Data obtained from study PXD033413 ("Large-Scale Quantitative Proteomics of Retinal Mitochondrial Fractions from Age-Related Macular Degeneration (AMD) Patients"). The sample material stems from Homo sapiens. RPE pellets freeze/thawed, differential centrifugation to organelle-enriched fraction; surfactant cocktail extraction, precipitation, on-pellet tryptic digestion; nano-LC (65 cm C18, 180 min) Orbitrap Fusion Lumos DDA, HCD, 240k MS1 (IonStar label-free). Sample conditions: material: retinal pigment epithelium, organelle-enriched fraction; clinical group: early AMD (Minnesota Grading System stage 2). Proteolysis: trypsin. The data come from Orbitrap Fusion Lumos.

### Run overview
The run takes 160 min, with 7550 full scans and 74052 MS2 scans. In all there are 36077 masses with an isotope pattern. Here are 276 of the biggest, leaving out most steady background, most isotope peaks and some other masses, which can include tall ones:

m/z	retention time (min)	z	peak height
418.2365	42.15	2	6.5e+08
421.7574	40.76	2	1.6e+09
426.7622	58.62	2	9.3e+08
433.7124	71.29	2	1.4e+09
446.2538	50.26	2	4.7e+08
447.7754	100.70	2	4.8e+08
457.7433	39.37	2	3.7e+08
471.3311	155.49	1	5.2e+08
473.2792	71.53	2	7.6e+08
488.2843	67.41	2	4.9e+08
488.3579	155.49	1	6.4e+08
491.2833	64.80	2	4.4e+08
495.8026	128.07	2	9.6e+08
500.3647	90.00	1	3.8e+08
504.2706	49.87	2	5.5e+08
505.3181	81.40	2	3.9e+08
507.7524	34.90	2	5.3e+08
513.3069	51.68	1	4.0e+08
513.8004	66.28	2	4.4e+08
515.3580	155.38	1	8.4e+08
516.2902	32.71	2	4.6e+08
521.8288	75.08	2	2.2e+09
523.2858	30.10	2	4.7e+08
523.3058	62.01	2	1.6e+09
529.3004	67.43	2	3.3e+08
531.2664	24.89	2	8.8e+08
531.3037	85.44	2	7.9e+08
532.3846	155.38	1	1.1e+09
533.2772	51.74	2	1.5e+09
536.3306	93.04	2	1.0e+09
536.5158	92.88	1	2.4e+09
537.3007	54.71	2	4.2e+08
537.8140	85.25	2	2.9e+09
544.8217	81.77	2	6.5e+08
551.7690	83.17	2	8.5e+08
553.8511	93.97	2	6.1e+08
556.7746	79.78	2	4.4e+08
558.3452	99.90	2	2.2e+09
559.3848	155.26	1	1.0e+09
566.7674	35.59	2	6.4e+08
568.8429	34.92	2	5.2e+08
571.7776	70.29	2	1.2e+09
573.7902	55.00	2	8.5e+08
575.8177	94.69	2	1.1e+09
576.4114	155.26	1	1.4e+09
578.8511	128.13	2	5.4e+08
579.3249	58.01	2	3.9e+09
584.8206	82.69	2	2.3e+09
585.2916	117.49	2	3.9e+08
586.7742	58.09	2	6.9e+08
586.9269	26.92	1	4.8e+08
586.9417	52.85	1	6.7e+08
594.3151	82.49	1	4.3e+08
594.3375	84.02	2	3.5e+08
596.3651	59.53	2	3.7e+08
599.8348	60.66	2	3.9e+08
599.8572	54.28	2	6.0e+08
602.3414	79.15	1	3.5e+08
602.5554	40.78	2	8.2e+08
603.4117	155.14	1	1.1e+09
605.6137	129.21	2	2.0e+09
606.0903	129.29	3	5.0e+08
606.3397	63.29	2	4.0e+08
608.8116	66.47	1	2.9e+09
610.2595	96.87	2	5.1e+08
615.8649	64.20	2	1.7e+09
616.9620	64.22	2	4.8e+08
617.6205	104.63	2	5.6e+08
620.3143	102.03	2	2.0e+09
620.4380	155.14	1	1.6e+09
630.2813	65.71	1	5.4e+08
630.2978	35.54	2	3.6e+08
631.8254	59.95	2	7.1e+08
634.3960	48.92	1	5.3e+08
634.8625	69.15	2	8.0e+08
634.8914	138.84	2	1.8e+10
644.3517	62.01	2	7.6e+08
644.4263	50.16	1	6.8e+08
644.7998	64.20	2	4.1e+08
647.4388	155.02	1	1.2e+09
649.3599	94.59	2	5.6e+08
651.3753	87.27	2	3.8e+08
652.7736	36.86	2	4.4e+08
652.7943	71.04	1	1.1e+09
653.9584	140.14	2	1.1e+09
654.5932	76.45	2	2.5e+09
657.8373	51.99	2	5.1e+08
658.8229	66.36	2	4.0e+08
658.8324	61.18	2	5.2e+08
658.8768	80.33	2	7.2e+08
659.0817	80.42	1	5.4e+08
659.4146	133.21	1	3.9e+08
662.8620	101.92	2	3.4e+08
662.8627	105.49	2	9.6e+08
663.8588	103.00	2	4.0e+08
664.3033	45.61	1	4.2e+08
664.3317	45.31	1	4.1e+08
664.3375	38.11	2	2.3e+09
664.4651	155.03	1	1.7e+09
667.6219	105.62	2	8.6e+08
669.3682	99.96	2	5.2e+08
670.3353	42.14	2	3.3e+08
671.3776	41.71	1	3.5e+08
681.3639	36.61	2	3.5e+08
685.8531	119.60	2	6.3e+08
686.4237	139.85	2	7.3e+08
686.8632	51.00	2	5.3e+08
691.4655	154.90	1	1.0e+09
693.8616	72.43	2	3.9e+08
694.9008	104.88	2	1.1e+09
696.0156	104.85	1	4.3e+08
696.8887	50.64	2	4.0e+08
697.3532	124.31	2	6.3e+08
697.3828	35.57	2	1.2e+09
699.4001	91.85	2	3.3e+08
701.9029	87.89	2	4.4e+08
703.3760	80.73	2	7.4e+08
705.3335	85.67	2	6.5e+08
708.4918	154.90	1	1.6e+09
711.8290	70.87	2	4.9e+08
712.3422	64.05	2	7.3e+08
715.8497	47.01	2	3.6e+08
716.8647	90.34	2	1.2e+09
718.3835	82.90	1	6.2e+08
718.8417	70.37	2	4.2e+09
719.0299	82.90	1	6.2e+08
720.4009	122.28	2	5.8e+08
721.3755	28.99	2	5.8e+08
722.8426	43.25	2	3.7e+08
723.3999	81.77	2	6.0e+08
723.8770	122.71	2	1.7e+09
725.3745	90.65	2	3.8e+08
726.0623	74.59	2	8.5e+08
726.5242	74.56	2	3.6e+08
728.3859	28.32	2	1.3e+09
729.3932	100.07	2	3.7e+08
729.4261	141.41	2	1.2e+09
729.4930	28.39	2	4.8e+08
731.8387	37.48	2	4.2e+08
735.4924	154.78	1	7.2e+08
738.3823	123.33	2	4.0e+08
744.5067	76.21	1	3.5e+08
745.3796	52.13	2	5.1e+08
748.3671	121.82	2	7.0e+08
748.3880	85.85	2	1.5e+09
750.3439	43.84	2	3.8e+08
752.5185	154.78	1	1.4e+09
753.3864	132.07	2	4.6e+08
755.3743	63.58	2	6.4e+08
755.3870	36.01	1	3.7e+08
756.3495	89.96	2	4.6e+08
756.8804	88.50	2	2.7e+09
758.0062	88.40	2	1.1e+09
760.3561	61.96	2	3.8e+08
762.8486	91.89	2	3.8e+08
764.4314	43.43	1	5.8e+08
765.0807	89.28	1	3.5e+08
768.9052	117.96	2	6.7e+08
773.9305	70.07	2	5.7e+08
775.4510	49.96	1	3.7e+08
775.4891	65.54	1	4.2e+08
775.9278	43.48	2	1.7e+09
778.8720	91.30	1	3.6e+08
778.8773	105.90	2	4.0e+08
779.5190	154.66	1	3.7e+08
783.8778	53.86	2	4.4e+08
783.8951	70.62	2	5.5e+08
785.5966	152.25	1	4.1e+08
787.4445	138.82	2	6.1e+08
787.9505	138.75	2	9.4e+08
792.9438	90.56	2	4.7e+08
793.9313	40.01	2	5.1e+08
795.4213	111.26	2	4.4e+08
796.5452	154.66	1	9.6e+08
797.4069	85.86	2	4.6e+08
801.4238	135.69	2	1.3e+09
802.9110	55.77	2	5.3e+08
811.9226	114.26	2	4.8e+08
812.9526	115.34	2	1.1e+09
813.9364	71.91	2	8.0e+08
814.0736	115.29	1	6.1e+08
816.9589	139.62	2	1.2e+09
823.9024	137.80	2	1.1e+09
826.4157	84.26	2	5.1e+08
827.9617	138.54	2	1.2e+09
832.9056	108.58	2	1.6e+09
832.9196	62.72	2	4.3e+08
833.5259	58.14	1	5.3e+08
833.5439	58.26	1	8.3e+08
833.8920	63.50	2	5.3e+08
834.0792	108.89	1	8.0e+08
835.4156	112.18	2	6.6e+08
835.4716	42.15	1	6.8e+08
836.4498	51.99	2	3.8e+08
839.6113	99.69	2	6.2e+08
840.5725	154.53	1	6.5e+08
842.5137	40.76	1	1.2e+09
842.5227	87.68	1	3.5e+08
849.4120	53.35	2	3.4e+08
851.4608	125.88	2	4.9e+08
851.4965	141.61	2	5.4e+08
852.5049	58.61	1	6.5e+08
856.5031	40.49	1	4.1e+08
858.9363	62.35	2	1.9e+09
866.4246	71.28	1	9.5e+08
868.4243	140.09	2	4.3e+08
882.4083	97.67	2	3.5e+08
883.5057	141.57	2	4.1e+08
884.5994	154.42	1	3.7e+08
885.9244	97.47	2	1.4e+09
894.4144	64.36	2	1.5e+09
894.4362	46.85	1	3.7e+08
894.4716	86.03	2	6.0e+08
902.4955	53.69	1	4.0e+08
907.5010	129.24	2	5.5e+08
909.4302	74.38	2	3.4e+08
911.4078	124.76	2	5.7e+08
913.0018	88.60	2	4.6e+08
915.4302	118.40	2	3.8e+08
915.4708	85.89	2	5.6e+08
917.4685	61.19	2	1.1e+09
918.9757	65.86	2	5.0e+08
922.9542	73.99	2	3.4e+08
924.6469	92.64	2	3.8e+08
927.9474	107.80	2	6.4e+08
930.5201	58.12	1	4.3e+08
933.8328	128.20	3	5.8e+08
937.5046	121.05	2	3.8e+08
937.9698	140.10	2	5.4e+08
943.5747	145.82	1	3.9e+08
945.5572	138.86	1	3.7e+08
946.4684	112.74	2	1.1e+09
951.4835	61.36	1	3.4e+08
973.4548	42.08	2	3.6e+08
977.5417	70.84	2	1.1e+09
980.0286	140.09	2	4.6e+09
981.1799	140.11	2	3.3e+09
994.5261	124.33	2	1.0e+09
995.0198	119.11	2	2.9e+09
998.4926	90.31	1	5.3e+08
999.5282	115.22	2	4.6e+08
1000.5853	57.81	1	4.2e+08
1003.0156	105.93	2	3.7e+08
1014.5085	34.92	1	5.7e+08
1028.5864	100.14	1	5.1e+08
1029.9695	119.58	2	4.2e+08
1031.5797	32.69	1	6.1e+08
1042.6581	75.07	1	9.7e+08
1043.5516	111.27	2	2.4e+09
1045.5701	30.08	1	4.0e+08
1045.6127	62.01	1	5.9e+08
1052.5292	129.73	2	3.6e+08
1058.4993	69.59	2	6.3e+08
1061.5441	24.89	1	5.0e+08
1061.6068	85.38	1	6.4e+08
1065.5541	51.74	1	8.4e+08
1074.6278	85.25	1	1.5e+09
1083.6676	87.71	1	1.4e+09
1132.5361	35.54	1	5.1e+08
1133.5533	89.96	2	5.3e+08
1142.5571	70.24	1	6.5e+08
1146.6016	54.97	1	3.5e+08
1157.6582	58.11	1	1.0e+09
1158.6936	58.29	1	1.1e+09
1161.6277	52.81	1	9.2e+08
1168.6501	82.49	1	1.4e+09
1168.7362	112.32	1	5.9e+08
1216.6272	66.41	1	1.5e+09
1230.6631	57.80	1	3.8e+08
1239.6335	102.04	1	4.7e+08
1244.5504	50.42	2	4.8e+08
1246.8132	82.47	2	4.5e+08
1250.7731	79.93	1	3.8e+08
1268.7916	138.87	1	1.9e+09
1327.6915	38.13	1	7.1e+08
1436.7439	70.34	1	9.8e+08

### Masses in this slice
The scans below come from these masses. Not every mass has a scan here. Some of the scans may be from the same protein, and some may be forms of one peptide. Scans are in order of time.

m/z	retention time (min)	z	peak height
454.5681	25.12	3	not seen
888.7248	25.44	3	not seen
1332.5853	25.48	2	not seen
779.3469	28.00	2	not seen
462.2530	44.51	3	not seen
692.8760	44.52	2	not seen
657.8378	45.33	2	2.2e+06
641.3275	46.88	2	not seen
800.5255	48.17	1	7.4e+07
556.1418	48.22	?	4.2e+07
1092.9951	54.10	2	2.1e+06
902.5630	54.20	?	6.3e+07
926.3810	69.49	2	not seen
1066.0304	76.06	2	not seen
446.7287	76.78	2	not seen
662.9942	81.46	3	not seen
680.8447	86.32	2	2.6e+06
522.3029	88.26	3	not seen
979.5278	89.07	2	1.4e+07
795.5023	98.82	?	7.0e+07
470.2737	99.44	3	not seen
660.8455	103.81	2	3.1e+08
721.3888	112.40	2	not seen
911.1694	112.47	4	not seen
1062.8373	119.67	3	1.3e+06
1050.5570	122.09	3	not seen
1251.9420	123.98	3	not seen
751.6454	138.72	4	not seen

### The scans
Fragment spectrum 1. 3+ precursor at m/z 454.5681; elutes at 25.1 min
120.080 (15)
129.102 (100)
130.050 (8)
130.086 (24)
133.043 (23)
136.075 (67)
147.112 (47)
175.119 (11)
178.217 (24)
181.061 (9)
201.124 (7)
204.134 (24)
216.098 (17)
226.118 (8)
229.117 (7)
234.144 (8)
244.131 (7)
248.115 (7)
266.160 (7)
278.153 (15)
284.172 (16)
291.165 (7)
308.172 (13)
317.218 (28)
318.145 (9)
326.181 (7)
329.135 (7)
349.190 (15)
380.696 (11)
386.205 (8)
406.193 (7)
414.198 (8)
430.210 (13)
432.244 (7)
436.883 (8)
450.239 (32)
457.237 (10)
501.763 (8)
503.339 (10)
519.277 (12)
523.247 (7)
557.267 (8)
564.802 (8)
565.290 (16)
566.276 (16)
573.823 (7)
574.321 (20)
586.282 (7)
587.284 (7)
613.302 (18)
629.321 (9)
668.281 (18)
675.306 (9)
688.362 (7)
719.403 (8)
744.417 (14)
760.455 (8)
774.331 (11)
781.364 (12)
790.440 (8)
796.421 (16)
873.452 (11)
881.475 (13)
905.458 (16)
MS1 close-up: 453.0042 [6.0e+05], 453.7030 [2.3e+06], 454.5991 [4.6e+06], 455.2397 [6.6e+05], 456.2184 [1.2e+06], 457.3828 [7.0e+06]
Call: SQQHHGLAADLGK
Estimated probability: 99%
From: Retbindin (RTBDN, Q9BSG5)
Labelled peaks: {"147.11": "y1", "204.13": "y2", "317.22": "y3", "432.24": "y4", "574.32": "y6", "744.42": "y8", "881.48": "y9", "216.10": "b2", "430.21": "b8 2+", "523.25": "b10 2+", "129.10": "y1-H2O", "130.09": "y1-NH3", "564.80": "y11-H2O 2+", "565.29": "y11-NH3 2+", "629.32": "y12-NH3 2+", "308.17": "internal HGL"}
Apparently also in the isolation window: AKADAEC(cam)YTAMK, 3+, precursor 453.54. Ions: y2 278.15, y3 349.19, b4 386.21, y4 450.24, b5 457.24, b6 586.28, y5 613.30

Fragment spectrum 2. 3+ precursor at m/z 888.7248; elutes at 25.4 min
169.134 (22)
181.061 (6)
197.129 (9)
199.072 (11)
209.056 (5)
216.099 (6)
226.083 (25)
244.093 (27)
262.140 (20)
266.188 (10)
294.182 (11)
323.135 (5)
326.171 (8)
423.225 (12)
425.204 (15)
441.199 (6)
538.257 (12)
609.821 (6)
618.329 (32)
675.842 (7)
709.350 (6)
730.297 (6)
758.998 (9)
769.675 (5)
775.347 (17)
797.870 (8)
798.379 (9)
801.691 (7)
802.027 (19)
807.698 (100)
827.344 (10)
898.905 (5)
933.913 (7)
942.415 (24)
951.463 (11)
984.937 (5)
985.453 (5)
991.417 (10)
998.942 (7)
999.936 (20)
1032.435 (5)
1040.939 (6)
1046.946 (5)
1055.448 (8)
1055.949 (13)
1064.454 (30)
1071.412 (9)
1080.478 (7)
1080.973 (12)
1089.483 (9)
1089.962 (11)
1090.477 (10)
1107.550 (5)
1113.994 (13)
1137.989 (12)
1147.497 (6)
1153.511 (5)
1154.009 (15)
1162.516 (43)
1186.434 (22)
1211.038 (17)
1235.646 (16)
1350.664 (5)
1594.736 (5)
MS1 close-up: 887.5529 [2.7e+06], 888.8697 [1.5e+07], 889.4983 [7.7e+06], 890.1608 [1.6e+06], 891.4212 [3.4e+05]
Call: ENPPVEDSSDEDDKRNQGNLYDK
Estimated probability: 99%
From: Dolichyl-diphosphooligosaccharide--protein glycosyltransferase subunit STT3B (STT3B, Q8TCJ2)
Labelled peaks: {"262.14": "y2", "425.20": "y3", "709.35": "y6", "951.46": "y8", "1107.55": "y9", "1235.65": "y10", "618.33": "y10 2+", "1350.66": "y11", "675.84": "y11 2+", "1594.74": "y13", "797.87": "y13 2+", "898.91": "y15 2+", "942.42": "y16 2+", "999.94": "y17 2+", "1064.45": "y18 2+", "1113.99": "y19 2+", "1162.52": "y20 2+", "775.35": "y20 3+", "1211.04": "y21 2+", "807.70": "y21 3+", "244.09": "b2", "609.82": "y10-NH3 2+", "933.91": "y16-NH3 2+", "991.42": "y17-NH3 2+", "1055.95": "y18-NH3 2+", "1153.51": "y20-H2O 2+", "1154.01": "y20-NH3 2+", "226.08": "b2-H2O", "323.14": "b3-H2O", "1055.45": "b19-NH3 2+", "216.10": "a2", "169.13": "internal PV-CO", "197.13": "internal PV", "294.18": "internal PPV", "326.17": "internal PVE", "423.23": "internal PPVE", "441.20": "internal PVED", "798.38": "y13 2+ iso1"}

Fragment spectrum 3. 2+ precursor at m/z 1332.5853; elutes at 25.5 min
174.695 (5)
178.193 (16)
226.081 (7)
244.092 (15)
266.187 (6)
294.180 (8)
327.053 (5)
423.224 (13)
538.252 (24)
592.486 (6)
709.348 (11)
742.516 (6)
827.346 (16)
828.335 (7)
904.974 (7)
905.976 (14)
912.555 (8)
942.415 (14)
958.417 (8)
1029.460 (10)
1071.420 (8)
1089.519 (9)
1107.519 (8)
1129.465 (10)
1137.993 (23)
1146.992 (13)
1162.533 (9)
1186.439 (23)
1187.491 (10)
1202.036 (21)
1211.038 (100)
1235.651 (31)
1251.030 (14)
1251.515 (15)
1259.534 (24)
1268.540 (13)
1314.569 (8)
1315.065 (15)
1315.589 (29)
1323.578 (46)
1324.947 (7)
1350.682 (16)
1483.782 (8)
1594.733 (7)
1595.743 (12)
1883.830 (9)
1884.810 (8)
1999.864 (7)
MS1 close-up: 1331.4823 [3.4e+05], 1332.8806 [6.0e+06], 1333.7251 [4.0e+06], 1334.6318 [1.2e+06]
Same neutral mass as scan 2, in a different charge state and at about the same time. The peaks in common include that scan's b2, y6, y10, y11, y13, y16 2+, y20 2+ and y21 2+.
Call: ENPPVEDSSDEDDKRNQGNLYDK
Estimated probability: 90%
From: Dolichyl-diphosphooligosaccharide--protein glycosyltransferase subunit STT3B (STT3B, Q8TCJ2)
Labelled peaks: {"709.35": "y6", "1235.65": "y10", "1350.68": "y11", "1594.73": "y13", "1883.83": "y16", "942.42": "y16 2+", "1162.53": "y20 2+", "1211.04": "y21 2+", "244.09": "b2", "1202.04": "b21 2+", "1259.53": "b22 2+", "226.08": "b2-H2O", "1251.03": "b22-NH3 2+", "1323.58": "p-H2O 2+", "294.18": "internal PPV", "423.22": "internal PPVE", "538.25": "internal PPVED", "1595.74": "y13 iso1"}

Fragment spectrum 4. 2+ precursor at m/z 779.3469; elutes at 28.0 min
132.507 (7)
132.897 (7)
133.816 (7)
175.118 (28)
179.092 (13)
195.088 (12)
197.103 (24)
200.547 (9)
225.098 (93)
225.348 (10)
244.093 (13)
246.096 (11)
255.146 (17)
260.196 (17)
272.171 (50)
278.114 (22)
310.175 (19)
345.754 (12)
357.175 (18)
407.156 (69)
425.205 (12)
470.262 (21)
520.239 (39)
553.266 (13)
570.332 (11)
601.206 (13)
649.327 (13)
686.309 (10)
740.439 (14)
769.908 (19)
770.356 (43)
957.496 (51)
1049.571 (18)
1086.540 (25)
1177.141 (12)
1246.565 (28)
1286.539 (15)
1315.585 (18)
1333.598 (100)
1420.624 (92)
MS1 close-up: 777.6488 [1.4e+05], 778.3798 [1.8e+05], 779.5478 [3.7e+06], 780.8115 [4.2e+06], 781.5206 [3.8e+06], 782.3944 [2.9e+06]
Call: HSSC(cam)EGC(cam)GLQAVPR
Estimated probability: 99%
From: Chondroadherin-like protein (CHADL, Q6NUI6)
Labelled peaks: {"175.12": "y1", "272.17": "y2", "570.33": "y5", "740.44": "y7", "957.50": "y9", "1086.54": "y10", "1246.57": "y11", "1333.60": "y12", "1420.62": "y13", "225.10": "b2", "601.21": "b5", "1286.54": "b12", "255.15": "y2-NH3", "1315.59": "y12-H2O", "197.10": "a2", "770.36": "p-H2O 2+"}

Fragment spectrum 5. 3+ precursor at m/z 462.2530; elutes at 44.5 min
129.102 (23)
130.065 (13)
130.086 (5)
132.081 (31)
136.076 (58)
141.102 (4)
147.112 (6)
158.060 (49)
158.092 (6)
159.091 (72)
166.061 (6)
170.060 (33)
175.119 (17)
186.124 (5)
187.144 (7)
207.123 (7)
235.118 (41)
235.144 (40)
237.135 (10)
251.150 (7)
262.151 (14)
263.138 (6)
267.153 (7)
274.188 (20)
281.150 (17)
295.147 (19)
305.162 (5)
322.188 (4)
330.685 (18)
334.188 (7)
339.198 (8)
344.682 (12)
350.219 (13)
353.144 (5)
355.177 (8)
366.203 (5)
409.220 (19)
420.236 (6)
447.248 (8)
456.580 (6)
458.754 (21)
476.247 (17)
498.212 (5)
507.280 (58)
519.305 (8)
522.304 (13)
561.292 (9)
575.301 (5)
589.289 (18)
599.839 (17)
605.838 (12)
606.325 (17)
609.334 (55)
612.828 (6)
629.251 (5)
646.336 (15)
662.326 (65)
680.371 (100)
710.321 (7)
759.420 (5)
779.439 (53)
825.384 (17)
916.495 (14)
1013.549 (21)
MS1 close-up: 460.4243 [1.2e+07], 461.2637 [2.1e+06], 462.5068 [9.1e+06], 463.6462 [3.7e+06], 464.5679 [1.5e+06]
Call: WGKPHVASLSFR
Estimated probability: 99%
From: Anion exchange protein 2 (SLC4A2, P04920) (or a close relative)
Labelled peaks: {"175.12": "y1", "322.19": "y2", "409.22": "y3", "522.30": "y4", "609.33": "y5", "680.37": "y6", "779.44": "y7", "916.50": "y8", "458.75": "y8 2+", "1013.55": "y9", "507.28": "y9 2+", "599.84": "y11 2+", "158.09": "y1-NH3", "305.16": "y2-NH3", "355.18": "b3-NH3", "589.29": "b5-NH3", "295.15": "b5-NH3 2+", "344.68": "b6-NH3 2+", "456.58": "p-NH3 3+", "186.12": "internal GK", "207.12": "internal PH-CO", "235.12": "internal PH", "237.14": "internal HV", "334.19": "internal PHV", "420.24": "internal GKPH", "159.09": "imm W"}

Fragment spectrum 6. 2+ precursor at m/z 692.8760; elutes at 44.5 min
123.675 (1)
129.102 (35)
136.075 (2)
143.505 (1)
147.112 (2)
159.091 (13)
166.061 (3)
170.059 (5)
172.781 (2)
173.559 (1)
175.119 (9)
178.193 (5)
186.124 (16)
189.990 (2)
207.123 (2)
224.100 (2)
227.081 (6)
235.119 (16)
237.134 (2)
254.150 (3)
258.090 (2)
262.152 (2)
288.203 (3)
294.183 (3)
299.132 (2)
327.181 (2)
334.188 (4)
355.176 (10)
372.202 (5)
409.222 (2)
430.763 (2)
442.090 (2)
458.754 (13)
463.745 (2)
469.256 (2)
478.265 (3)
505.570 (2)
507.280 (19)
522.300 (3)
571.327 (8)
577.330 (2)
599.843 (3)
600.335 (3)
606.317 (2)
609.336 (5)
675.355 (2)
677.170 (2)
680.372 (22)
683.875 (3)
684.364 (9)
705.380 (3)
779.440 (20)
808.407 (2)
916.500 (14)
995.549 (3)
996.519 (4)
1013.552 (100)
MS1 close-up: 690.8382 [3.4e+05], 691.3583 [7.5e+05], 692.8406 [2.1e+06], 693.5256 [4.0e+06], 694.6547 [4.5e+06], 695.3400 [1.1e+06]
Same neutral mass as scan 5, at another charge and at about the same time. Shared peaks include scan 5's y5, y6, y7, y8, y8 2+, y9, y9 2+ and y11 2+.
Call: WGKPHVASLSFR
Estimated probability: 99%
From: Anion exchange protein 2 (SLC4A2, P04920) (or a close relative)
Labelled peaks: {"175.12": "y1", "409.22": "y3", "522.30": "y4", "609.34": "y5", "680.37": "y6", "779.44": "y7", "916.50": "y8", "458.75": "y8 2+", "1013.55": "y9", "507.28": "y9 2+", "571.33": "y10 2+", "599.84": "y11 2+", "372.20": "b3", "469.26": "b4", "606.32": "b5", "705.38": "b6", "995.55": "y9-H2O", "996.52": "y9-NH3", "355.18": "b3-NH3", "683.88": "p-H2O 2+", "684.36": "p-NH3 2+", "186.12": "internal GK", "207.12": "internal PH-CO", "235.12": "internal PH", "237.13": "internal HV", "334.19": "internal PHV", "159.09": "imm W"}

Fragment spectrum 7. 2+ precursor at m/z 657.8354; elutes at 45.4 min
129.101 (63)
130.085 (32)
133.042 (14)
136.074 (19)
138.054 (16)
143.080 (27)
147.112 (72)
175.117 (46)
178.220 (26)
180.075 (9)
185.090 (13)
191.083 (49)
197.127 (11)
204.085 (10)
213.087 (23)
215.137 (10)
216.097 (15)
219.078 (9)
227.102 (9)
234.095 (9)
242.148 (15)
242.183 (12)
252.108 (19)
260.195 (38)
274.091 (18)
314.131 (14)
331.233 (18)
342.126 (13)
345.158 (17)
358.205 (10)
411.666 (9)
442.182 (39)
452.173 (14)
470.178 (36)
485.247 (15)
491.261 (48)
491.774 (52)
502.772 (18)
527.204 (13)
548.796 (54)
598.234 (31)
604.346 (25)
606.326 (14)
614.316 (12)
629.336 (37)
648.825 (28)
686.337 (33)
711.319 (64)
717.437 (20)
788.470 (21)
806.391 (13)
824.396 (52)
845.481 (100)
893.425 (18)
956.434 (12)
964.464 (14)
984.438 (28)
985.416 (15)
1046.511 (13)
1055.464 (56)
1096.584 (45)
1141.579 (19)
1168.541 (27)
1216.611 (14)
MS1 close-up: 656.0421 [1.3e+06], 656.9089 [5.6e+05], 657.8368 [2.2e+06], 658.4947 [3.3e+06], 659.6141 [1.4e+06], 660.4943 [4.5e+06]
Call: SMGGHGALIC(cam)ALK
Estimated probability: 99%
From: S-formylglutathione hydrolase (ESD, P10768)
Labelled peaks: {"147.11": "y1", "260.20": "y2", "331.23": "y3", "491.26": "y4", "604.35": "y5", "717.44": "y6", "788.47": "y7", "845.48": "y8", "491.77": "y9 2+", "1096.58": "y11", "548.80": "y11 2+", "614.32": "y12 2+", "219.08": "b2", "470.18": "b5", "527.20": "b6", "598.23": "b7", "711.32": "b8", "824.40": "b9", "984.44": "b10", "1055.46": "b11", "1168.54": "b12", "129.10": "y1-H2O", "130.09": "y1-NH3", "242.18": "y2-H2O", "452.17": "b5-H2O", "806.39": "b9-H2O", "191.08": "a2", "442.18": "a5", "956.43": "a10", "648.83": "p-H2O 2+", "242.15": "internal GAL", "252.11": "internal GGH", "345.16": "internal IC(cam)A", "133.04": "imm C(cam)"}

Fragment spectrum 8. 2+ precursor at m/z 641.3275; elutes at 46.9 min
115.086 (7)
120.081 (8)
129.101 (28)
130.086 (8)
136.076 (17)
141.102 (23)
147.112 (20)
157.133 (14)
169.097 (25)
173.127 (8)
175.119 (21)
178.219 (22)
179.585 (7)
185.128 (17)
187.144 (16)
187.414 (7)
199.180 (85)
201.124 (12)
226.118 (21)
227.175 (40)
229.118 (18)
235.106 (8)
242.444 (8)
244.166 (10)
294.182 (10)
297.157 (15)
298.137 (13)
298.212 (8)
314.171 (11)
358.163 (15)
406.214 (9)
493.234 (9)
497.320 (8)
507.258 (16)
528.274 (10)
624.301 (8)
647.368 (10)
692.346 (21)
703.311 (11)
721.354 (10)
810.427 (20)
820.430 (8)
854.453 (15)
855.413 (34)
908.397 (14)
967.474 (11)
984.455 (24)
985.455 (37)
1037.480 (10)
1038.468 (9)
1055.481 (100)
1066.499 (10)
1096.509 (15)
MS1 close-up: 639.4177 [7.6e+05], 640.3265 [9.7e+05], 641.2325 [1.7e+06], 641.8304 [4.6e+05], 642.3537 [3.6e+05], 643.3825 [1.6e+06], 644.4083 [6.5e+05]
Call: LLAEYNATQMK
Estimated probability: 99%
From: Cyclic nucleotide-gated channel alpha-3 (CNGA3, Q16281)
Labelled peaks: {"147.11": "y1", "406.21": "y3", "507.26": "y4", "692.35": "y6", "984.46": "y8", "1055.48": "y9", "227.18": "b2", "298.21": "b3", "129.10": "y1-H2O", "130.09": "y1-NH3", "1037.48": "y9-H2O", "199.18": "a2", "157.13": "internal LA-CO", "185.13": "internal LA", "314.17": "internal LAE", "136.08": "imm Y"}

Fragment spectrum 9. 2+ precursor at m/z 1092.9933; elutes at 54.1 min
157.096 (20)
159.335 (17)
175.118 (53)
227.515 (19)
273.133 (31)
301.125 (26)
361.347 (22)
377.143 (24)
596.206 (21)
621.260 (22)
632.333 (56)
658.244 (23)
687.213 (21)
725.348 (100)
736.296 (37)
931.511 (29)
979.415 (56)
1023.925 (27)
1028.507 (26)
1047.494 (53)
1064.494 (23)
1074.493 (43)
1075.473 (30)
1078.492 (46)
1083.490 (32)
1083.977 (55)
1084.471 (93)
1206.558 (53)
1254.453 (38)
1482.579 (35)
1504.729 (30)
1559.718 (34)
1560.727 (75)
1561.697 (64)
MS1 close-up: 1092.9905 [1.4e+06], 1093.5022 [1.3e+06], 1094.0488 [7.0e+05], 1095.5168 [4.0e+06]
Call: SPC(cam)YIDKDC(cam)DLDIVC(cam)RR
Estimated probability: 90%
From: Aldehyde dehydrogenase family 3 member A2 (ALDH3A2, P51648)
Labelled peaks: {"175.12": "y1", "931.51": "y7", "1206.56": "y9", "725.35": "y11 2+", "621.26": "b5", "736.30": "b6", "979.42": "b8", "1254.45": "b10", "1482.58": "b12", "157.10": "a2", "1083.98": "p-H2O 2+", "1084.47": "p-NH3 2+"}

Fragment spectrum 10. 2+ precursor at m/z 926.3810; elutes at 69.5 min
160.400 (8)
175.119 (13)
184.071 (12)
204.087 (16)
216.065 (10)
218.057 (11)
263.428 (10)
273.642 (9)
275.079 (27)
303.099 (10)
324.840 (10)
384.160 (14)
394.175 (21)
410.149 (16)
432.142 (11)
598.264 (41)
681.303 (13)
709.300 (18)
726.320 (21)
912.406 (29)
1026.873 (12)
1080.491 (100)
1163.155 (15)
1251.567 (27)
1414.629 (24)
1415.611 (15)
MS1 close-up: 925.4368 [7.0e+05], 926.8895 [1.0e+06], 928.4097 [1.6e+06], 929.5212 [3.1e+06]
Call: GC(cam)GYYGNPAWQGFC(cam)SK
Estimated probability: 99%
From: Rab5 GDP/GTP exchange factor (RABGEF1, Q9UJ41)
Labelled peaks: {"394.18": "y3", "598.26": "y5", "726.32": "y6", "912.41": "y7", "1080.49": "y9", "1251.57": "y11", "1414.63": "y12", "218.06": "b2", "275.08": "b3", "709.30": "y6-NH3"}

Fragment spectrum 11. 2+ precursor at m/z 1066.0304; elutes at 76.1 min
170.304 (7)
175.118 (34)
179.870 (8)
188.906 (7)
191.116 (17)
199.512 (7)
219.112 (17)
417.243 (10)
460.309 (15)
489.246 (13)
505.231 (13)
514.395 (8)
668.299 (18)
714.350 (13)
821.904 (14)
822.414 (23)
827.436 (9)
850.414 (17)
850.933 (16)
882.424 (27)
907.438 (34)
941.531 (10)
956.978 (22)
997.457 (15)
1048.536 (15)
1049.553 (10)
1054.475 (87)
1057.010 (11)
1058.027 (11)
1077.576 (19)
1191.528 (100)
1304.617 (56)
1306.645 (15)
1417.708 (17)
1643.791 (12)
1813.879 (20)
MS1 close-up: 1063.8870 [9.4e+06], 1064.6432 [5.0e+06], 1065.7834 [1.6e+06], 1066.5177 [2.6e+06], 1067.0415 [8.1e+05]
Call: AFVGGGPQLLHGDTIYSGADR
Estimated probability: 99%
From: B9 domain-containing protein 2 (B9D2, Q9BPU9)
Labelled peaks: {"175.12": "y1", "505.23": "y5", "668.30": "y6", "882.42": "y8", "997.46": "y9", "1054.48": "y10", "1191.53": "y11", "1304.62": "y12", "1417.71": "y13", "821.90": "y15 2+", "850.41": "y16 2+", "1813.88": "y18", "907.44": "y18 2+", "956.98": "y19 2+", "219.11": "b2", "489.25": "b6", "714.35": "b8", "827.44": "b9", "1077.58": "b11", "191.12": "a2", "1057.01": "p-H2O 2+"}

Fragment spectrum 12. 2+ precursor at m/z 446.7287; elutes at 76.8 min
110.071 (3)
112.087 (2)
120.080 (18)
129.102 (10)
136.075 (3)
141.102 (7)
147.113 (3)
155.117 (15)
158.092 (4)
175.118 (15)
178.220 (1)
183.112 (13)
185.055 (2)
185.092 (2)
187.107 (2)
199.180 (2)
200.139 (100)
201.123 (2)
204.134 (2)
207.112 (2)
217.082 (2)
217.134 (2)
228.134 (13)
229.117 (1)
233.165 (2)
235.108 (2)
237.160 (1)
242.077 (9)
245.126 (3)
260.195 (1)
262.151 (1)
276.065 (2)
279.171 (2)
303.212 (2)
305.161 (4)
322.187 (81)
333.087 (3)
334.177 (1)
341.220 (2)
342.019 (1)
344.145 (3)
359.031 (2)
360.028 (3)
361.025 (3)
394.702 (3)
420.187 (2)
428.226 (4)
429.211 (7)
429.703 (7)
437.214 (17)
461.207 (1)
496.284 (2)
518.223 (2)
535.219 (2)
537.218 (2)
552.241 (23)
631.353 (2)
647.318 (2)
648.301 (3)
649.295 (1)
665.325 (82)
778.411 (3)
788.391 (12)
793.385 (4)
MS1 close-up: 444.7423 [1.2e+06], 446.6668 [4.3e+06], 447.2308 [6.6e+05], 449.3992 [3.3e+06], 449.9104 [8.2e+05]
Call: NILDDFR
Estimated probability: 99%
From: Dolichyl-diphosphooligosaccharide--protein glycosyltransferase subunit STT3B (STT3B, Q8TCJ2)
Labelled peaks: {"175.12": "y1", "322.19": "y2", "437.21": "y3", "552.24": "y4", "665.33": "y5", "778.41": "y6", "228.13": "b2", "341.22": "b3", "158.09": "y1-NH3", "305.16": "y2-NH3", "420.19": "y3-NH3", "535.22": "y4-NH3", "647.32": "y5-H2O", "648.30": "y5-NH3", "200.14": "a2", "201.12": "internal LD-CO", "229.12": "internal LD", "344.15": "internal LDD", "112.09": "imm R-NH3", "120.08": "imm F"}

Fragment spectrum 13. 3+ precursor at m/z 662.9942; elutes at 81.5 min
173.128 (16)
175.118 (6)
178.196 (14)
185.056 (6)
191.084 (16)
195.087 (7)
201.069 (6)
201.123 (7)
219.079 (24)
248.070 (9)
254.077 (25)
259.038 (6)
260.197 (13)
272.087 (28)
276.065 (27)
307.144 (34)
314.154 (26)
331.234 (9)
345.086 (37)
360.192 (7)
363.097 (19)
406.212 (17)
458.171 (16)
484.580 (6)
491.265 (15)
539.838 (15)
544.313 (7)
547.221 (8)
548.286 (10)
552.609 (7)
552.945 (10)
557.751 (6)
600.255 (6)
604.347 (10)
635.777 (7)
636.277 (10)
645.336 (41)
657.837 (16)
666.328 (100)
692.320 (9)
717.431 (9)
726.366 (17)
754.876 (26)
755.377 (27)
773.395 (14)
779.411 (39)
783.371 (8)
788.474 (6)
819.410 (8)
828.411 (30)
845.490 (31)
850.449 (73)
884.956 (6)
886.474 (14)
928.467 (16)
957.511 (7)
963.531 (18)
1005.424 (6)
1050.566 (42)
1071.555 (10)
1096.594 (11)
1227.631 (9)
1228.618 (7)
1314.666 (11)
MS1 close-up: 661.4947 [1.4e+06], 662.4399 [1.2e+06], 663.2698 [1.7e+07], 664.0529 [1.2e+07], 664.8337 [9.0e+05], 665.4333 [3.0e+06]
Against scan 7, the neutral mass is about 672.30 Da heavier. Recurring here: that scan's y2, y3, y4, y5, y6, y7, y8 and y11. Shifted by that mass, divided by the ion's charge: scan 7's y11 2+ to 884.96 (y17 2+ here).
Call: MSIFGHSMGGHGALIC(cam)ALK
Estimated probability: 99%
From: S-formylglutathione hydrolase (ESD, P10768)
Labelled peaks: {"260.20": "y2", "331.23": "y3", "491.27": "y4", "604.35": "y5", "717.43": "y6", "788.47": "y7", "845.49": "y8", "1096.59": "y11", "1227.63": "y12", "1314.67": "y13", "657.84": "y13 2+", "726.37": "y14 2+", "754.88": "y15 2+", "828.41": "y16 2+", "552.61": "y16 3+", "884.96": "y17 2+", "928.47": "y18 2+", "219.08": "b2", "1005.42": "b10", "600.26": "b12 2+", "635.78": "b13 2+", "692.32": "b14 2+", "819.41": "y16-H2O 2+", "201.07": "b2-H2O", "314.15": "b3-H2O", "191.08": "a2", "552.95": "y16 3+ iso1", "636.28": "b13 2+ iso1", "755.38": "y15 2+ iso1"}
Apparently also in the isolation window: DC(cam)SIALPYVC(cam)K, 2+, precursor 663.31. Ions: b2 276.07, y2 307.14, b3 363.10, y3 406.21, b5 547.22, y5 666.33, y6 779.41, y7 850.45, y8 963.53, y9 1050.57

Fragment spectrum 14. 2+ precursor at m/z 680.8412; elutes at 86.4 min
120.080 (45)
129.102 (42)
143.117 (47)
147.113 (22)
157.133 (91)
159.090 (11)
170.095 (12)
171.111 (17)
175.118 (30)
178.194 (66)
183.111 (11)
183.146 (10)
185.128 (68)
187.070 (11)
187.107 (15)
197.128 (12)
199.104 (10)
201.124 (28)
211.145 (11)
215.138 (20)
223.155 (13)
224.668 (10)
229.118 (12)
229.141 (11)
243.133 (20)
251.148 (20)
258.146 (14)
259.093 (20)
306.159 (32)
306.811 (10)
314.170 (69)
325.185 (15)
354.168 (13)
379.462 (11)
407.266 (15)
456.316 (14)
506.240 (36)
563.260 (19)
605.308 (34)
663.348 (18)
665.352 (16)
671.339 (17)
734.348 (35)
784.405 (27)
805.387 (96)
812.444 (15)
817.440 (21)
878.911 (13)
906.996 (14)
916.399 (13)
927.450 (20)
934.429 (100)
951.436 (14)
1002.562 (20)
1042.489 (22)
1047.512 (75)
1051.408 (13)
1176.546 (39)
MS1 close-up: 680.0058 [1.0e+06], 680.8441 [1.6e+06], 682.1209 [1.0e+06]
Call: ALELEAEVAEMR
Estimated probability: 99%
From: Cerebellar degeneration-related protein 2 (CDR2, Q01850)
Labelled peaks: {"175.12": "y1", "306.16": "y2", "506.24": "y4", "605.31": "y5", "734.35": "y6", "805.39": "y7", "934.43": "y8", "1047.51": "y9", "1176.55": "y10", "185.13": "b2", "314.17": "b3", "157.13": "a2", "143.12": "internal VA-CO", "171.11": "internal VA", "201.12": "internal EV-CO", "215.14": "internal LE-CO", "229.12": "internal EV", "243.13": "internal LE"}

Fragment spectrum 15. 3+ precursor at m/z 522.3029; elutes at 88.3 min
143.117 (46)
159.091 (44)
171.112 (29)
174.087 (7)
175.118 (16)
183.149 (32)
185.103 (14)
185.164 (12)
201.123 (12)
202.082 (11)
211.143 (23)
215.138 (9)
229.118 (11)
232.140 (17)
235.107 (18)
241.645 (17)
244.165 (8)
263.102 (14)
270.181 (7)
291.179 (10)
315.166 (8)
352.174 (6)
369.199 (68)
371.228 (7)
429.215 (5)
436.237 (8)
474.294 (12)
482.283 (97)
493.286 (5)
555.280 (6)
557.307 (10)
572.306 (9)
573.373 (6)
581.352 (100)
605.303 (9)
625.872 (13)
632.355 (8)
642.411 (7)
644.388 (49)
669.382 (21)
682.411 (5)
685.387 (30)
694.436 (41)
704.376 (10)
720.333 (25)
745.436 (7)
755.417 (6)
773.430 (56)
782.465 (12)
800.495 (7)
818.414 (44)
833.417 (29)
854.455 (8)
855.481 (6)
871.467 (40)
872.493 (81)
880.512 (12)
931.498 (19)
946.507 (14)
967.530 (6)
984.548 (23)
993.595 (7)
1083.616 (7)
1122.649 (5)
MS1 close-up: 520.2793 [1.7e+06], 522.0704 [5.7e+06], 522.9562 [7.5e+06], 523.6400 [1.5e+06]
Call: NSLKELWLVIHGR
Estimated probability: 99%
From: Cytochrome b5 type B (CYB5B, O43169)
Labelled peaks: {"175.12": "y1", "232.14": "y2", "369.20": "y3", "185.10": "y3 2+", "482.28": "y4", "241.65": "y4 2+", "581.35": "y5", "291.18": "y5 2+", "694.44": "y6", "880.51": "y7", "993.60": "y8", "1122.65": "y9", "625.87": "y10 2+", "682.41": "y11 2+", "202.08": "b2", "315.17": "b3", "572.31": "b5", "685.39": "b6", "871.47": "b7", "436.24": "b7 2+", "984.55": "b8", "1083.62": "b9", "352.17": "y3-NH3", "555.28": "b5-NH3", "967.53": "b8-NH3", "174.09": "a2", "201.12": "internal SL", "371.23": "internal LKE", "429.22": "internal ELW", "557.31": "internal KELW", "159.09": "imm W"}
Apparently also in the isolation window: AVVEGLWLR, 2+, precursor 521.80. Ions: b2 171.11, b3 270.18, y5 644.39, y6 773.43, y7 872.49

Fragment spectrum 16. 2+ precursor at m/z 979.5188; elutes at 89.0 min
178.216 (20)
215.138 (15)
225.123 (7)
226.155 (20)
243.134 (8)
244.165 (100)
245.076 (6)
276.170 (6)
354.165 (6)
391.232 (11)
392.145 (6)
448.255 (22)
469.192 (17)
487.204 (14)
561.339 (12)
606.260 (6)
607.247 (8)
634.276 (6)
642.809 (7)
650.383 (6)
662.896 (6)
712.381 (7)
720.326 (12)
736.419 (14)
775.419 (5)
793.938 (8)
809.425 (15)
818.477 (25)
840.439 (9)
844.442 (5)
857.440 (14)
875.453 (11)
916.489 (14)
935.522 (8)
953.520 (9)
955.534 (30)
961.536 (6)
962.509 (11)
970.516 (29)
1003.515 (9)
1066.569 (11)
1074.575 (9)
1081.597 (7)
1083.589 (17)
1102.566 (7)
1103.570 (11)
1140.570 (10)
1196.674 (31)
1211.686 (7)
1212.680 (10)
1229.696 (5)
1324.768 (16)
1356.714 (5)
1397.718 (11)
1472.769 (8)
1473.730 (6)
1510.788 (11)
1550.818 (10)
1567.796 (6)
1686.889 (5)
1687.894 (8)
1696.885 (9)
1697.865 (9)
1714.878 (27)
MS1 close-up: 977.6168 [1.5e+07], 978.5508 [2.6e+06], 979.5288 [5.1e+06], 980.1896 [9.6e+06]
Call: ELEDFKLQHGSILGFPK
Estimated probability: 99%
From: Glutamate dehydrogenase 1, mitochondrial (GLUD1, P00367) (or a close relative)
Labelled peaks: {"244.17": "y2", "391.23": "y3", "448.26": "y4", "561.34": "y5", "818.48": "y8", "955.53": "y9", "1083.59": "y10", "1196.67": "y11", "1324.77": "y12", "662.90": "y12 2+", "736.42": "y13 2+", "793.94": "y14 2+", "243.13": "b2", "487.20": "b4", "634.28": "b5", "875.45": "b7", "1003.52": "b8", "1140.57": "b9", "642.81": "b11 2+", "1397.72": "b12", "1510.79": "b13", "1567.80": "b14", "1714.88": "b15", "226.16": "y2-H2O", "1066.57": "y10-NH3", "225.12": "b2-H2O", "354.17": "b3-H2O", "469.19": "b4-H2O", "857.44": "b7-H2O", "1696.89": "b15-H2O", "1697.87": "b15-NH3", "215.14": "a2", "1686.89": "a15", "970.52": "p-H2O 2+", "245.08": "internal ED", "276.17": "internal FK", "392.15": "internal EDF", "1687.89": "a15 iso1"}

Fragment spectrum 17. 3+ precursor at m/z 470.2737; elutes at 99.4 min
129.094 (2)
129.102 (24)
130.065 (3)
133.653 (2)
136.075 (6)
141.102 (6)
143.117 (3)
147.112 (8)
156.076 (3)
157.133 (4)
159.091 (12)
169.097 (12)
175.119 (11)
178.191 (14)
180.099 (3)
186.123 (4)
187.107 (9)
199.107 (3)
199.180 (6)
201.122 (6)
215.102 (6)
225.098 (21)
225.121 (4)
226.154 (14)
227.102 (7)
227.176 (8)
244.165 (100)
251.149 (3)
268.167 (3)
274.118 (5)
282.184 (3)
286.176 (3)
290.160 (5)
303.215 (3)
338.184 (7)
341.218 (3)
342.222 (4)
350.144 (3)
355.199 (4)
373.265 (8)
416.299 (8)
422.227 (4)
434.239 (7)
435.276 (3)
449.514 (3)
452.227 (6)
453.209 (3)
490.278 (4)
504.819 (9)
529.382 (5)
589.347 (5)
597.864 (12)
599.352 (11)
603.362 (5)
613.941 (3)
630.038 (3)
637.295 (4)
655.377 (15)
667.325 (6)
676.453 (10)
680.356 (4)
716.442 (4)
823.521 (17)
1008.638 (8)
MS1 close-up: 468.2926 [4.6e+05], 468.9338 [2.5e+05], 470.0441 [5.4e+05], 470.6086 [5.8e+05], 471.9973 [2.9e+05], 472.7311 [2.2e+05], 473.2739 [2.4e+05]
Call: VDWGKFFLLKR
Estimated probability: 99%
From: Aldehyde dehydrogenase family 3 member A2 (ALDH3A2, P51648)
Labelled peaks: {"175.12": "y1", "303.22": "y2", "416.30": "y3", "529.38": "y4", "676.45": "y5", "823.52": "y6", "1008.64": "y8", "504.82": "y8 2+", "597.86": "y9 2+", "655.38": "y10 2+", "215.10": "b2", "589.35": "y9-NH3 2+", "187.11": "a2", "159.09": "imm W"}

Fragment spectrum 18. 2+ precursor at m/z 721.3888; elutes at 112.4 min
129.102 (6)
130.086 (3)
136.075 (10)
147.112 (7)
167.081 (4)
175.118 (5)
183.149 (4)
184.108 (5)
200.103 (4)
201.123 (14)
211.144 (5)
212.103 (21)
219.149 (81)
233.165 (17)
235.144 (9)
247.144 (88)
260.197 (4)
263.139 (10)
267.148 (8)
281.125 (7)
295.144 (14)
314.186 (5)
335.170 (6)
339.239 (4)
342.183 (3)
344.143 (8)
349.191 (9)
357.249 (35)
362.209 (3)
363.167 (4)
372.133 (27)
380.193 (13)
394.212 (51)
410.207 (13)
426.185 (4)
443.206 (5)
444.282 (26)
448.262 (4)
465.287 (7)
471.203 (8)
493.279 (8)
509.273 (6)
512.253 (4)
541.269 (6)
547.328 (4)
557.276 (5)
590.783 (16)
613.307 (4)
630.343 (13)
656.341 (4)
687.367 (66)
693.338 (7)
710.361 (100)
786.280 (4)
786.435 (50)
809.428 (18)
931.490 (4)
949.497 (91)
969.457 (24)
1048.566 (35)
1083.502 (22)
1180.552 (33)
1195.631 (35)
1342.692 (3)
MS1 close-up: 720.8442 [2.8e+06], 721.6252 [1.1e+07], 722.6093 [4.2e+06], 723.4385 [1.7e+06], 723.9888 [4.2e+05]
Call: VFFVYVGGESPLK
Estimated probability: 99%
From: Protein disulfide-isomerase TMX3 (TMX3, Q96JJ7)
Labelled peaks: {"147.11": "y1", "260.20": "y2", "357.25": "y3", "444.28": "y4", "630.34": "y6", "687.37": "y7", "786.44": "y8", "949.50": "y9", "1048.57": "y10", "1195.63": "y11", "1342.69": "y12", "247.14": "b2", "394.21": "b3", "493.28": "b4", "656.34": "b5", "129.10": "y1-H2O", "130.09": "y1-NH3", "339.24": "y3-H2O", "931.49": "y9-H2O", "219.15": "a2", "465.29": "a4", "183.15": "internal PL-CO", "211.14": "internal PL", "235.14": "internal VY-CO", "263.14": "internal VY", "267.15": "internal FF-CO", "295.14": "internal FF", "362.21": "internal VYV", "410.21": "internal FVY", "509.27": "internal FVYV", "557.28": "internal FFVY", "136.08": "imm Y"}

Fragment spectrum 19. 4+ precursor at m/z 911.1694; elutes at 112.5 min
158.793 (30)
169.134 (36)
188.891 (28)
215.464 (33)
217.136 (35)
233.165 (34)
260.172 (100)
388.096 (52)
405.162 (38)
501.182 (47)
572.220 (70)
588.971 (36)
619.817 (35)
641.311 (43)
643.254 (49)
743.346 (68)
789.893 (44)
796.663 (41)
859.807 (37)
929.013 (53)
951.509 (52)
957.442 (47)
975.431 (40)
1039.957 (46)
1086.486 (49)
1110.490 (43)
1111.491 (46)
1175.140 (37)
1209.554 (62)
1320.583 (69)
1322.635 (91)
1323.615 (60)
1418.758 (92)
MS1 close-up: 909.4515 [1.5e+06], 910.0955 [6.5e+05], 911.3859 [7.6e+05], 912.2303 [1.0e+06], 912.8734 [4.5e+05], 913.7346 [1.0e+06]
Call: FLNEHPGGEEVLLEQAGVDASESFEDVGHSSDAR(me)
Estimated probability: 30%
Runners-up: FLNEHPGGEEVLLEQAGVDASESFEDVGHSSD(me)AR (confidence 5%)
From: Cytochrome b5 type B (CYB5B, O43169), if the peptide is right
Labelled peaks, assuming the first: {"260.17": "y2", "743.35": "y7", "957.44": "y9", "1086.49": "y10", "1320.58": "y12", "975.43": "y19 2+", "641.31": "b5", "1110.49": "b10", "1209.55": "b11", "1322.64": "b12", "233.17": "a2", "1111.49": "b10 iso1"}

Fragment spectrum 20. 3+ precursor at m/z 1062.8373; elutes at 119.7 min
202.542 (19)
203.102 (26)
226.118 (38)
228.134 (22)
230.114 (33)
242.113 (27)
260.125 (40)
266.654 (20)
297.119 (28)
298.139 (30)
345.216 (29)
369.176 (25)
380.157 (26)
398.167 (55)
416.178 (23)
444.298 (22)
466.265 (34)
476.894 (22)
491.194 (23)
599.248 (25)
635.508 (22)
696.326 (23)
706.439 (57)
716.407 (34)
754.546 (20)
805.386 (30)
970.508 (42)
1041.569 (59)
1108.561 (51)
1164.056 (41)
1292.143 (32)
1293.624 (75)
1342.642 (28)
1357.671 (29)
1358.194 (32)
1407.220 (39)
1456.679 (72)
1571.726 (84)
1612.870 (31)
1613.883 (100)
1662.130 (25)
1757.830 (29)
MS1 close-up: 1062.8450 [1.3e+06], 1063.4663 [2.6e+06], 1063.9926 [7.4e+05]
Call: EGQTQVDTPQIGDMAYWSHPIDLHFATK selected as M+1
Estimated probability: 60%
From: B9 domain-containing protein 2 (B9D2, Q9BPU9), if the peptide is right
Labelled peaks: {"466.27": "y4", "716.41": "y6", "1041.57": "y9", "1164.06": "y20 2+", "416.18": "b4", "297.12": "b3-H2O", "398.17": "b4-H2O"}

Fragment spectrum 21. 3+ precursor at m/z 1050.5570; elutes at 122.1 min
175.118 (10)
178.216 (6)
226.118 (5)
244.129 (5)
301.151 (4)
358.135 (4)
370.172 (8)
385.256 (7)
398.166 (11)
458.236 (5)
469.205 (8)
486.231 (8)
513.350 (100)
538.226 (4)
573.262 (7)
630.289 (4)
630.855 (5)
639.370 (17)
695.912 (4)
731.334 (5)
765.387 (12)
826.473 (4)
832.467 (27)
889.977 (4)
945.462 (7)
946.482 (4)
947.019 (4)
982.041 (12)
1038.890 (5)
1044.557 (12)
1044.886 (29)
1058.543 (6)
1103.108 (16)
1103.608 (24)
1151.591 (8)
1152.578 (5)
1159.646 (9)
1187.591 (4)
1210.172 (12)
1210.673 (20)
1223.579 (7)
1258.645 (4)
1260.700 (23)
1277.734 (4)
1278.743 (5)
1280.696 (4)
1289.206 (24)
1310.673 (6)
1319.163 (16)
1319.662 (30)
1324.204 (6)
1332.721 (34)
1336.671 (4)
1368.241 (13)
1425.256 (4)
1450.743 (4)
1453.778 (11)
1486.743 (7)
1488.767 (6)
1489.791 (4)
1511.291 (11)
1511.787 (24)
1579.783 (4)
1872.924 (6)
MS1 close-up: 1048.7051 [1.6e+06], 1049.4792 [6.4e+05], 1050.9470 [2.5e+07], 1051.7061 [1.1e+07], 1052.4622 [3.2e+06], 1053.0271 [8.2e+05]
Call: KDGNASGTTLLEALDC(cam)ILPPTRPTDKPLR
Estimated probability: 99%
From: Elongation factor 1-alpha 1 (EEF1A1, P68104) (or a close relative)
Labelled peaks: {"175.12": "y1", "385.26": "y3", "513.35": "y4", "826.47": "y7", "1277.73": "y11", "639.37": "y11 2+", "695.91": "y12 2+", "832.47": "y14 2+", "889.98": "y15 2+", "982.04": "y17 2+", "1103.11": "y19 2+", "1159.65": "y20 2+", "1210.17": "y21 2+", "1260.70": "y22 2+", "1289.21": "y23 2+", "1332.72": "y24 2+", "1368.24": "y25 2+", "1425.26": "y26 2+", "1453.78": "y27 2+", "1511.29": "y28 2+", "244.13": "b2", "301.15": "b3", "486.23": "b5", "573.26": "b6", "630.29": "b7", "731.33": "b8", "945.46": "b10", "1058.54": "b11", "1187.59": "b12", "1486.74": "b15", "1872.92": "b18", "1319.16": "b25 2+", "630.86": "y11-NH3 2+", "1280.70": "y23-NH3 2+", "1324.20": "y24-NH3 2+", "226.12": "b2-H2O", "398.17": "b4-NH3", "469.21": "b5-NH3", "458.24": "a5", "1044.56": "p-H2O 3+", "1044.89": "p-NH3 3+", "358.14": "internal DGNA", "1103.61": "y19 2+ iso1", "1210.67": "y21 2+ iso1", "1278.74": "y11 iso1", "1319.66": "b25 2+ iso1", "1511.79": "y28 2+ iso1"}

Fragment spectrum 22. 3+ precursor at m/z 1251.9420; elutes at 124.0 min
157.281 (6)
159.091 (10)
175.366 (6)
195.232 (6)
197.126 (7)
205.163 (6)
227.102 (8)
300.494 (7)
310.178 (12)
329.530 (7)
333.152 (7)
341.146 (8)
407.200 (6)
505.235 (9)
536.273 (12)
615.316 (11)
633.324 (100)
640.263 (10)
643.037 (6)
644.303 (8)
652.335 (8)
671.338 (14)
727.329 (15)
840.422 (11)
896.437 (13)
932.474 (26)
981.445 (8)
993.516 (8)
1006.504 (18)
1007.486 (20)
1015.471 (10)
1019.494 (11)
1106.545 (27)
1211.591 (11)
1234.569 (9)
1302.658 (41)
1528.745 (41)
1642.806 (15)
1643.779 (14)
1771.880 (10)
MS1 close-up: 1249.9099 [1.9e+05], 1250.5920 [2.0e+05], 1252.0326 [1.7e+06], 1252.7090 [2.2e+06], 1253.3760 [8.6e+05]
Call: DLTGVNAQSEPVASGWELASVNPEPVSSPTTPPEYK
Estimated probability: 90%
From: Cerebellar degeneration-related protein 2 (CDR2, Q01850)
Labelled peaks: {"310.18": "y2", "536.27": "y4", "633.32": "y5", "932.47": "y8", "1106.55": "y10", "1302.66": "y12", "1528.75": "y14", "1642.81": "y15", "671.34": "b7", "1015.47": "b10", "1211.59": "b12", "615.32": "y5-H2O", "227.10": "internal EP", "341.15": "internal NPE", "159.09": "imm W"}

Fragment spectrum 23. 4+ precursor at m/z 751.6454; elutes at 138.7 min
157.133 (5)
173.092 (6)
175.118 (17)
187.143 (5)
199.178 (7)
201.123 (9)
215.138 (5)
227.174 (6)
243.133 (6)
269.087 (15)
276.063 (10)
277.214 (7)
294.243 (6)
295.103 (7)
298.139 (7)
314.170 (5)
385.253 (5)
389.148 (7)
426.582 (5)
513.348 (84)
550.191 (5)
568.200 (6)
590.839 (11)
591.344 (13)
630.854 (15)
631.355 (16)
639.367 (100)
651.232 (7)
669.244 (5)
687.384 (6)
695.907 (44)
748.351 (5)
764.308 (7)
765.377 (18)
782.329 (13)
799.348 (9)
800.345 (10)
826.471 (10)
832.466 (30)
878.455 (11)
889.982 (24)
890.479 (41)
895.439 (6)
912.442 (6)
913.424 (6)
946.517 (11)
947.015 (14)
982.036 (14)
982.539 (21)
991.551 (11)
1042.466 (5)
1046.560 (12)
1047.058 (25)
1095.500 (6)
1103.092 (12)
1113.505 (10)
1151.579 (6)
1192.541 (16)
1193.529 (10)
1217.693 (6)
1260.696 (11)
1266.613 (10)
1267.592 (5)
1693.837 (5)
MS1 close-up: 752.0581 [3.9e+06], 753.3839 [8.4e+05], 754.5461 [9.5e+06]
Relative to scan 21, this peptide measures about 146.10 Da lighter. Recurring here: that scan's y7, y11 2+, y12 2+, y14 2+, y15 2+, y17 2+, y19 2+ and y22 2+. Moved by the same mass: scan 21's b10 to 799.35 (b9 here), b11 to 912.44 (b10 here).
Call: D(-h2o)GNASGTTLLEALDC(cam)ILPPTRPTDKPLR
Estimated probability: 60%
Runners-up: DGNASGT(-h2o)TLLEALDC(cam)ILPPTRPTDKPLR (confidence 10%); DGNASGTT(-h2o)LLEALDC(cam)ILPPTRPTDKPLR (confidence 10%)
From: Elongation factor 1-alpha 1 (EEF1A1, P68104) (or a close relative), if the peptide is right
Labelled peaks, assuming the first: {"175.12": "y1", "385.25": "y3", "513.35": "y4", "826.47": "y7", "590.84": "y10 2+", "639.37": "y11 2+", "426.58": "y11 3+", "695.91": "y12 2+", "832.47": "y14 2+", "889.98": "y15 2+", "946.52": "y16 2+", "631.36": "y16 3+", "982.04": "y17 2+", "1046.56": "y18 2+", "1103.09": "y19 2+", "1260.70": "y22 2+", "269.09": "b3", "799.35": "b9", "912.44": "b10", "630.85": "y11-NH3 2+", "568.20": "b7-NH3", "669.24": "b8-NH3", "782.33": "b9-NH3", "1095.50": "b12-NH3", "187.14": "internal TL-CO", "199.18": "internal LL-CO", "215.14": "internal TL", "227.17": "internal LL", "243.13": "internal LE", "276.06": "internal DC(cam)", "314.17": "internal LEA", "389.15": "internal LDC(cam)", "591.34": "y10 2+ iso1", "890.48": "y15 2+ iso1", "947.02": "y16 2+ iso1", "982.54": "y17 2+ iso1", "1047.06": "y18 2+ iso1"}

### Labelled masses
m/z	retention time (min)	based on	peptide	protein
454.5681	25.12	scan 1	SQQHHGLAADLGK	RTBDN
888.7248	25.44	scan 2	ENPPVEDSSDEDDKRNQGNLYDK	STT3B
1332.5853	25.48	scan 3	ENPPVEDSSDEDDKRNQGNLYDK	STT3B
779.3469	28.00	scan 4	HSSC(cam)EGC(cam)GLQAVPR	CHADL
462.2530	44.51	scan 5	WGKPHVASLSFR	SLC4A2 (or a close relative)
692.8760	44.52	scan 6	WGKPHVASLSFR	SLC4A2 (or a close relative)
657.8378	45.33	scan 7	SMGGHGALIC(cam)ALK	ESD
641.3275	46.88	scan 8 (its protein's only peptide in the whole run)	LLAEYNATQMK	CNGA3 (rests on one peptide)
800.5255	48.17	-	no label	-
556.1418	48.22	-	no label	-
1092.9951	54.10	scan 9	SPC(cam)YIDKDC(cam)DLDIVC(cam)RR	ALDH3A2
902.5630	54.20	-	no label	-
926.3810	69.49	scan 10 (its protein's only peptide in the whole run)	GC(cam)GYYGNPAWQGFC(cam)SK	RABGEF1 (rests on one peptide)
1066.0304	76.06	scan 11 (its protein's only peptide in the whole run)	AFVGGGPQLLHGDTIYSGADR	B9D2 (rests on one peptide)
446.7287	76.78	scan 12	NILDDFR	STT3B
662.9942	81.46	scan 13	MSIFGHSMGGHGALIC(cam)ALK	ESD
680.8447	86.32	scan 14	ALELEAEVAEMR	CDR2
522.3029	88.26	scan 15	NSLKELWLVIHGR	CYB5B
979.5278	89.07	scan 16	ELEDFKLQHGSILGFPK	GLUD1 (or a close relative)
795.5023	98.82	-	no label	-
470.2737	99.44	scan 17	VDWGKFFLLKR	ALDH3A2
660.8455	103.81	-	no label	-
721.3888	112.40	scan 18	VFFVYVGGESPLK	TMX3
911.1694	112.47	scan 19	FLNEHPGGEEVLLEQAGVDASESFEDVGHSSDAR(me) (only a guess)	CYB5B, if the peptide is right
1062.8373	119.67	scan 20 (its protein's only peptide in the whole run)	EGQTQVDTPQIGDMAYWSHPIDLHFATK selected as M+1 (uncertain)	B9D2, if the peptide is right (rests on one peptide)
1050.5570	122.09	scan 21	KDGNASGTTLLEALDC(cam)ILPPTRPTDKPLR	EEF1A1 (or a close relative)
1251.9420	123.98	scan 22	DLTGVNAQSEPVASGWELASVNPEPVSSPTTPPEYK	CDR2
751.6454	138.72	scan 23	D(-h2o)GNASGTTLLEALDC(cam)ILPPTRPTDKPLR (uncertain)	EEF1A1 (or a close relative), if the peptide is right

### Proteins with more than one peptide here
- Scans 2, 3 and 12: 2 peptides of Dolichyl-diphosphooligosaccharide--protein glycosyltransferase subunit STT3B (STT3B, Q8TCJ2). These scans cover residues 491-513 and 579-585 of its 826 residues.
- Scans 7 and 13: 2 peptides of S-formylglutathione hydrolase (ESD, P10768). These scans cover residues 143-161 of its 282 residues.
- Scans 9 and 17: 2 peptides of Aldehyde dehydrogenase family 3 member A2 (ALDH3A2, P51648). These scans cover residues 212-228 and 448-458 of its 485 residues.
- Scans 14 and 22: 2 peptides of Cerebellar degeneration-related protein 2 (CDR2, Q01850). These scans cover residues 247-258 and 388-423 of its 454 residues.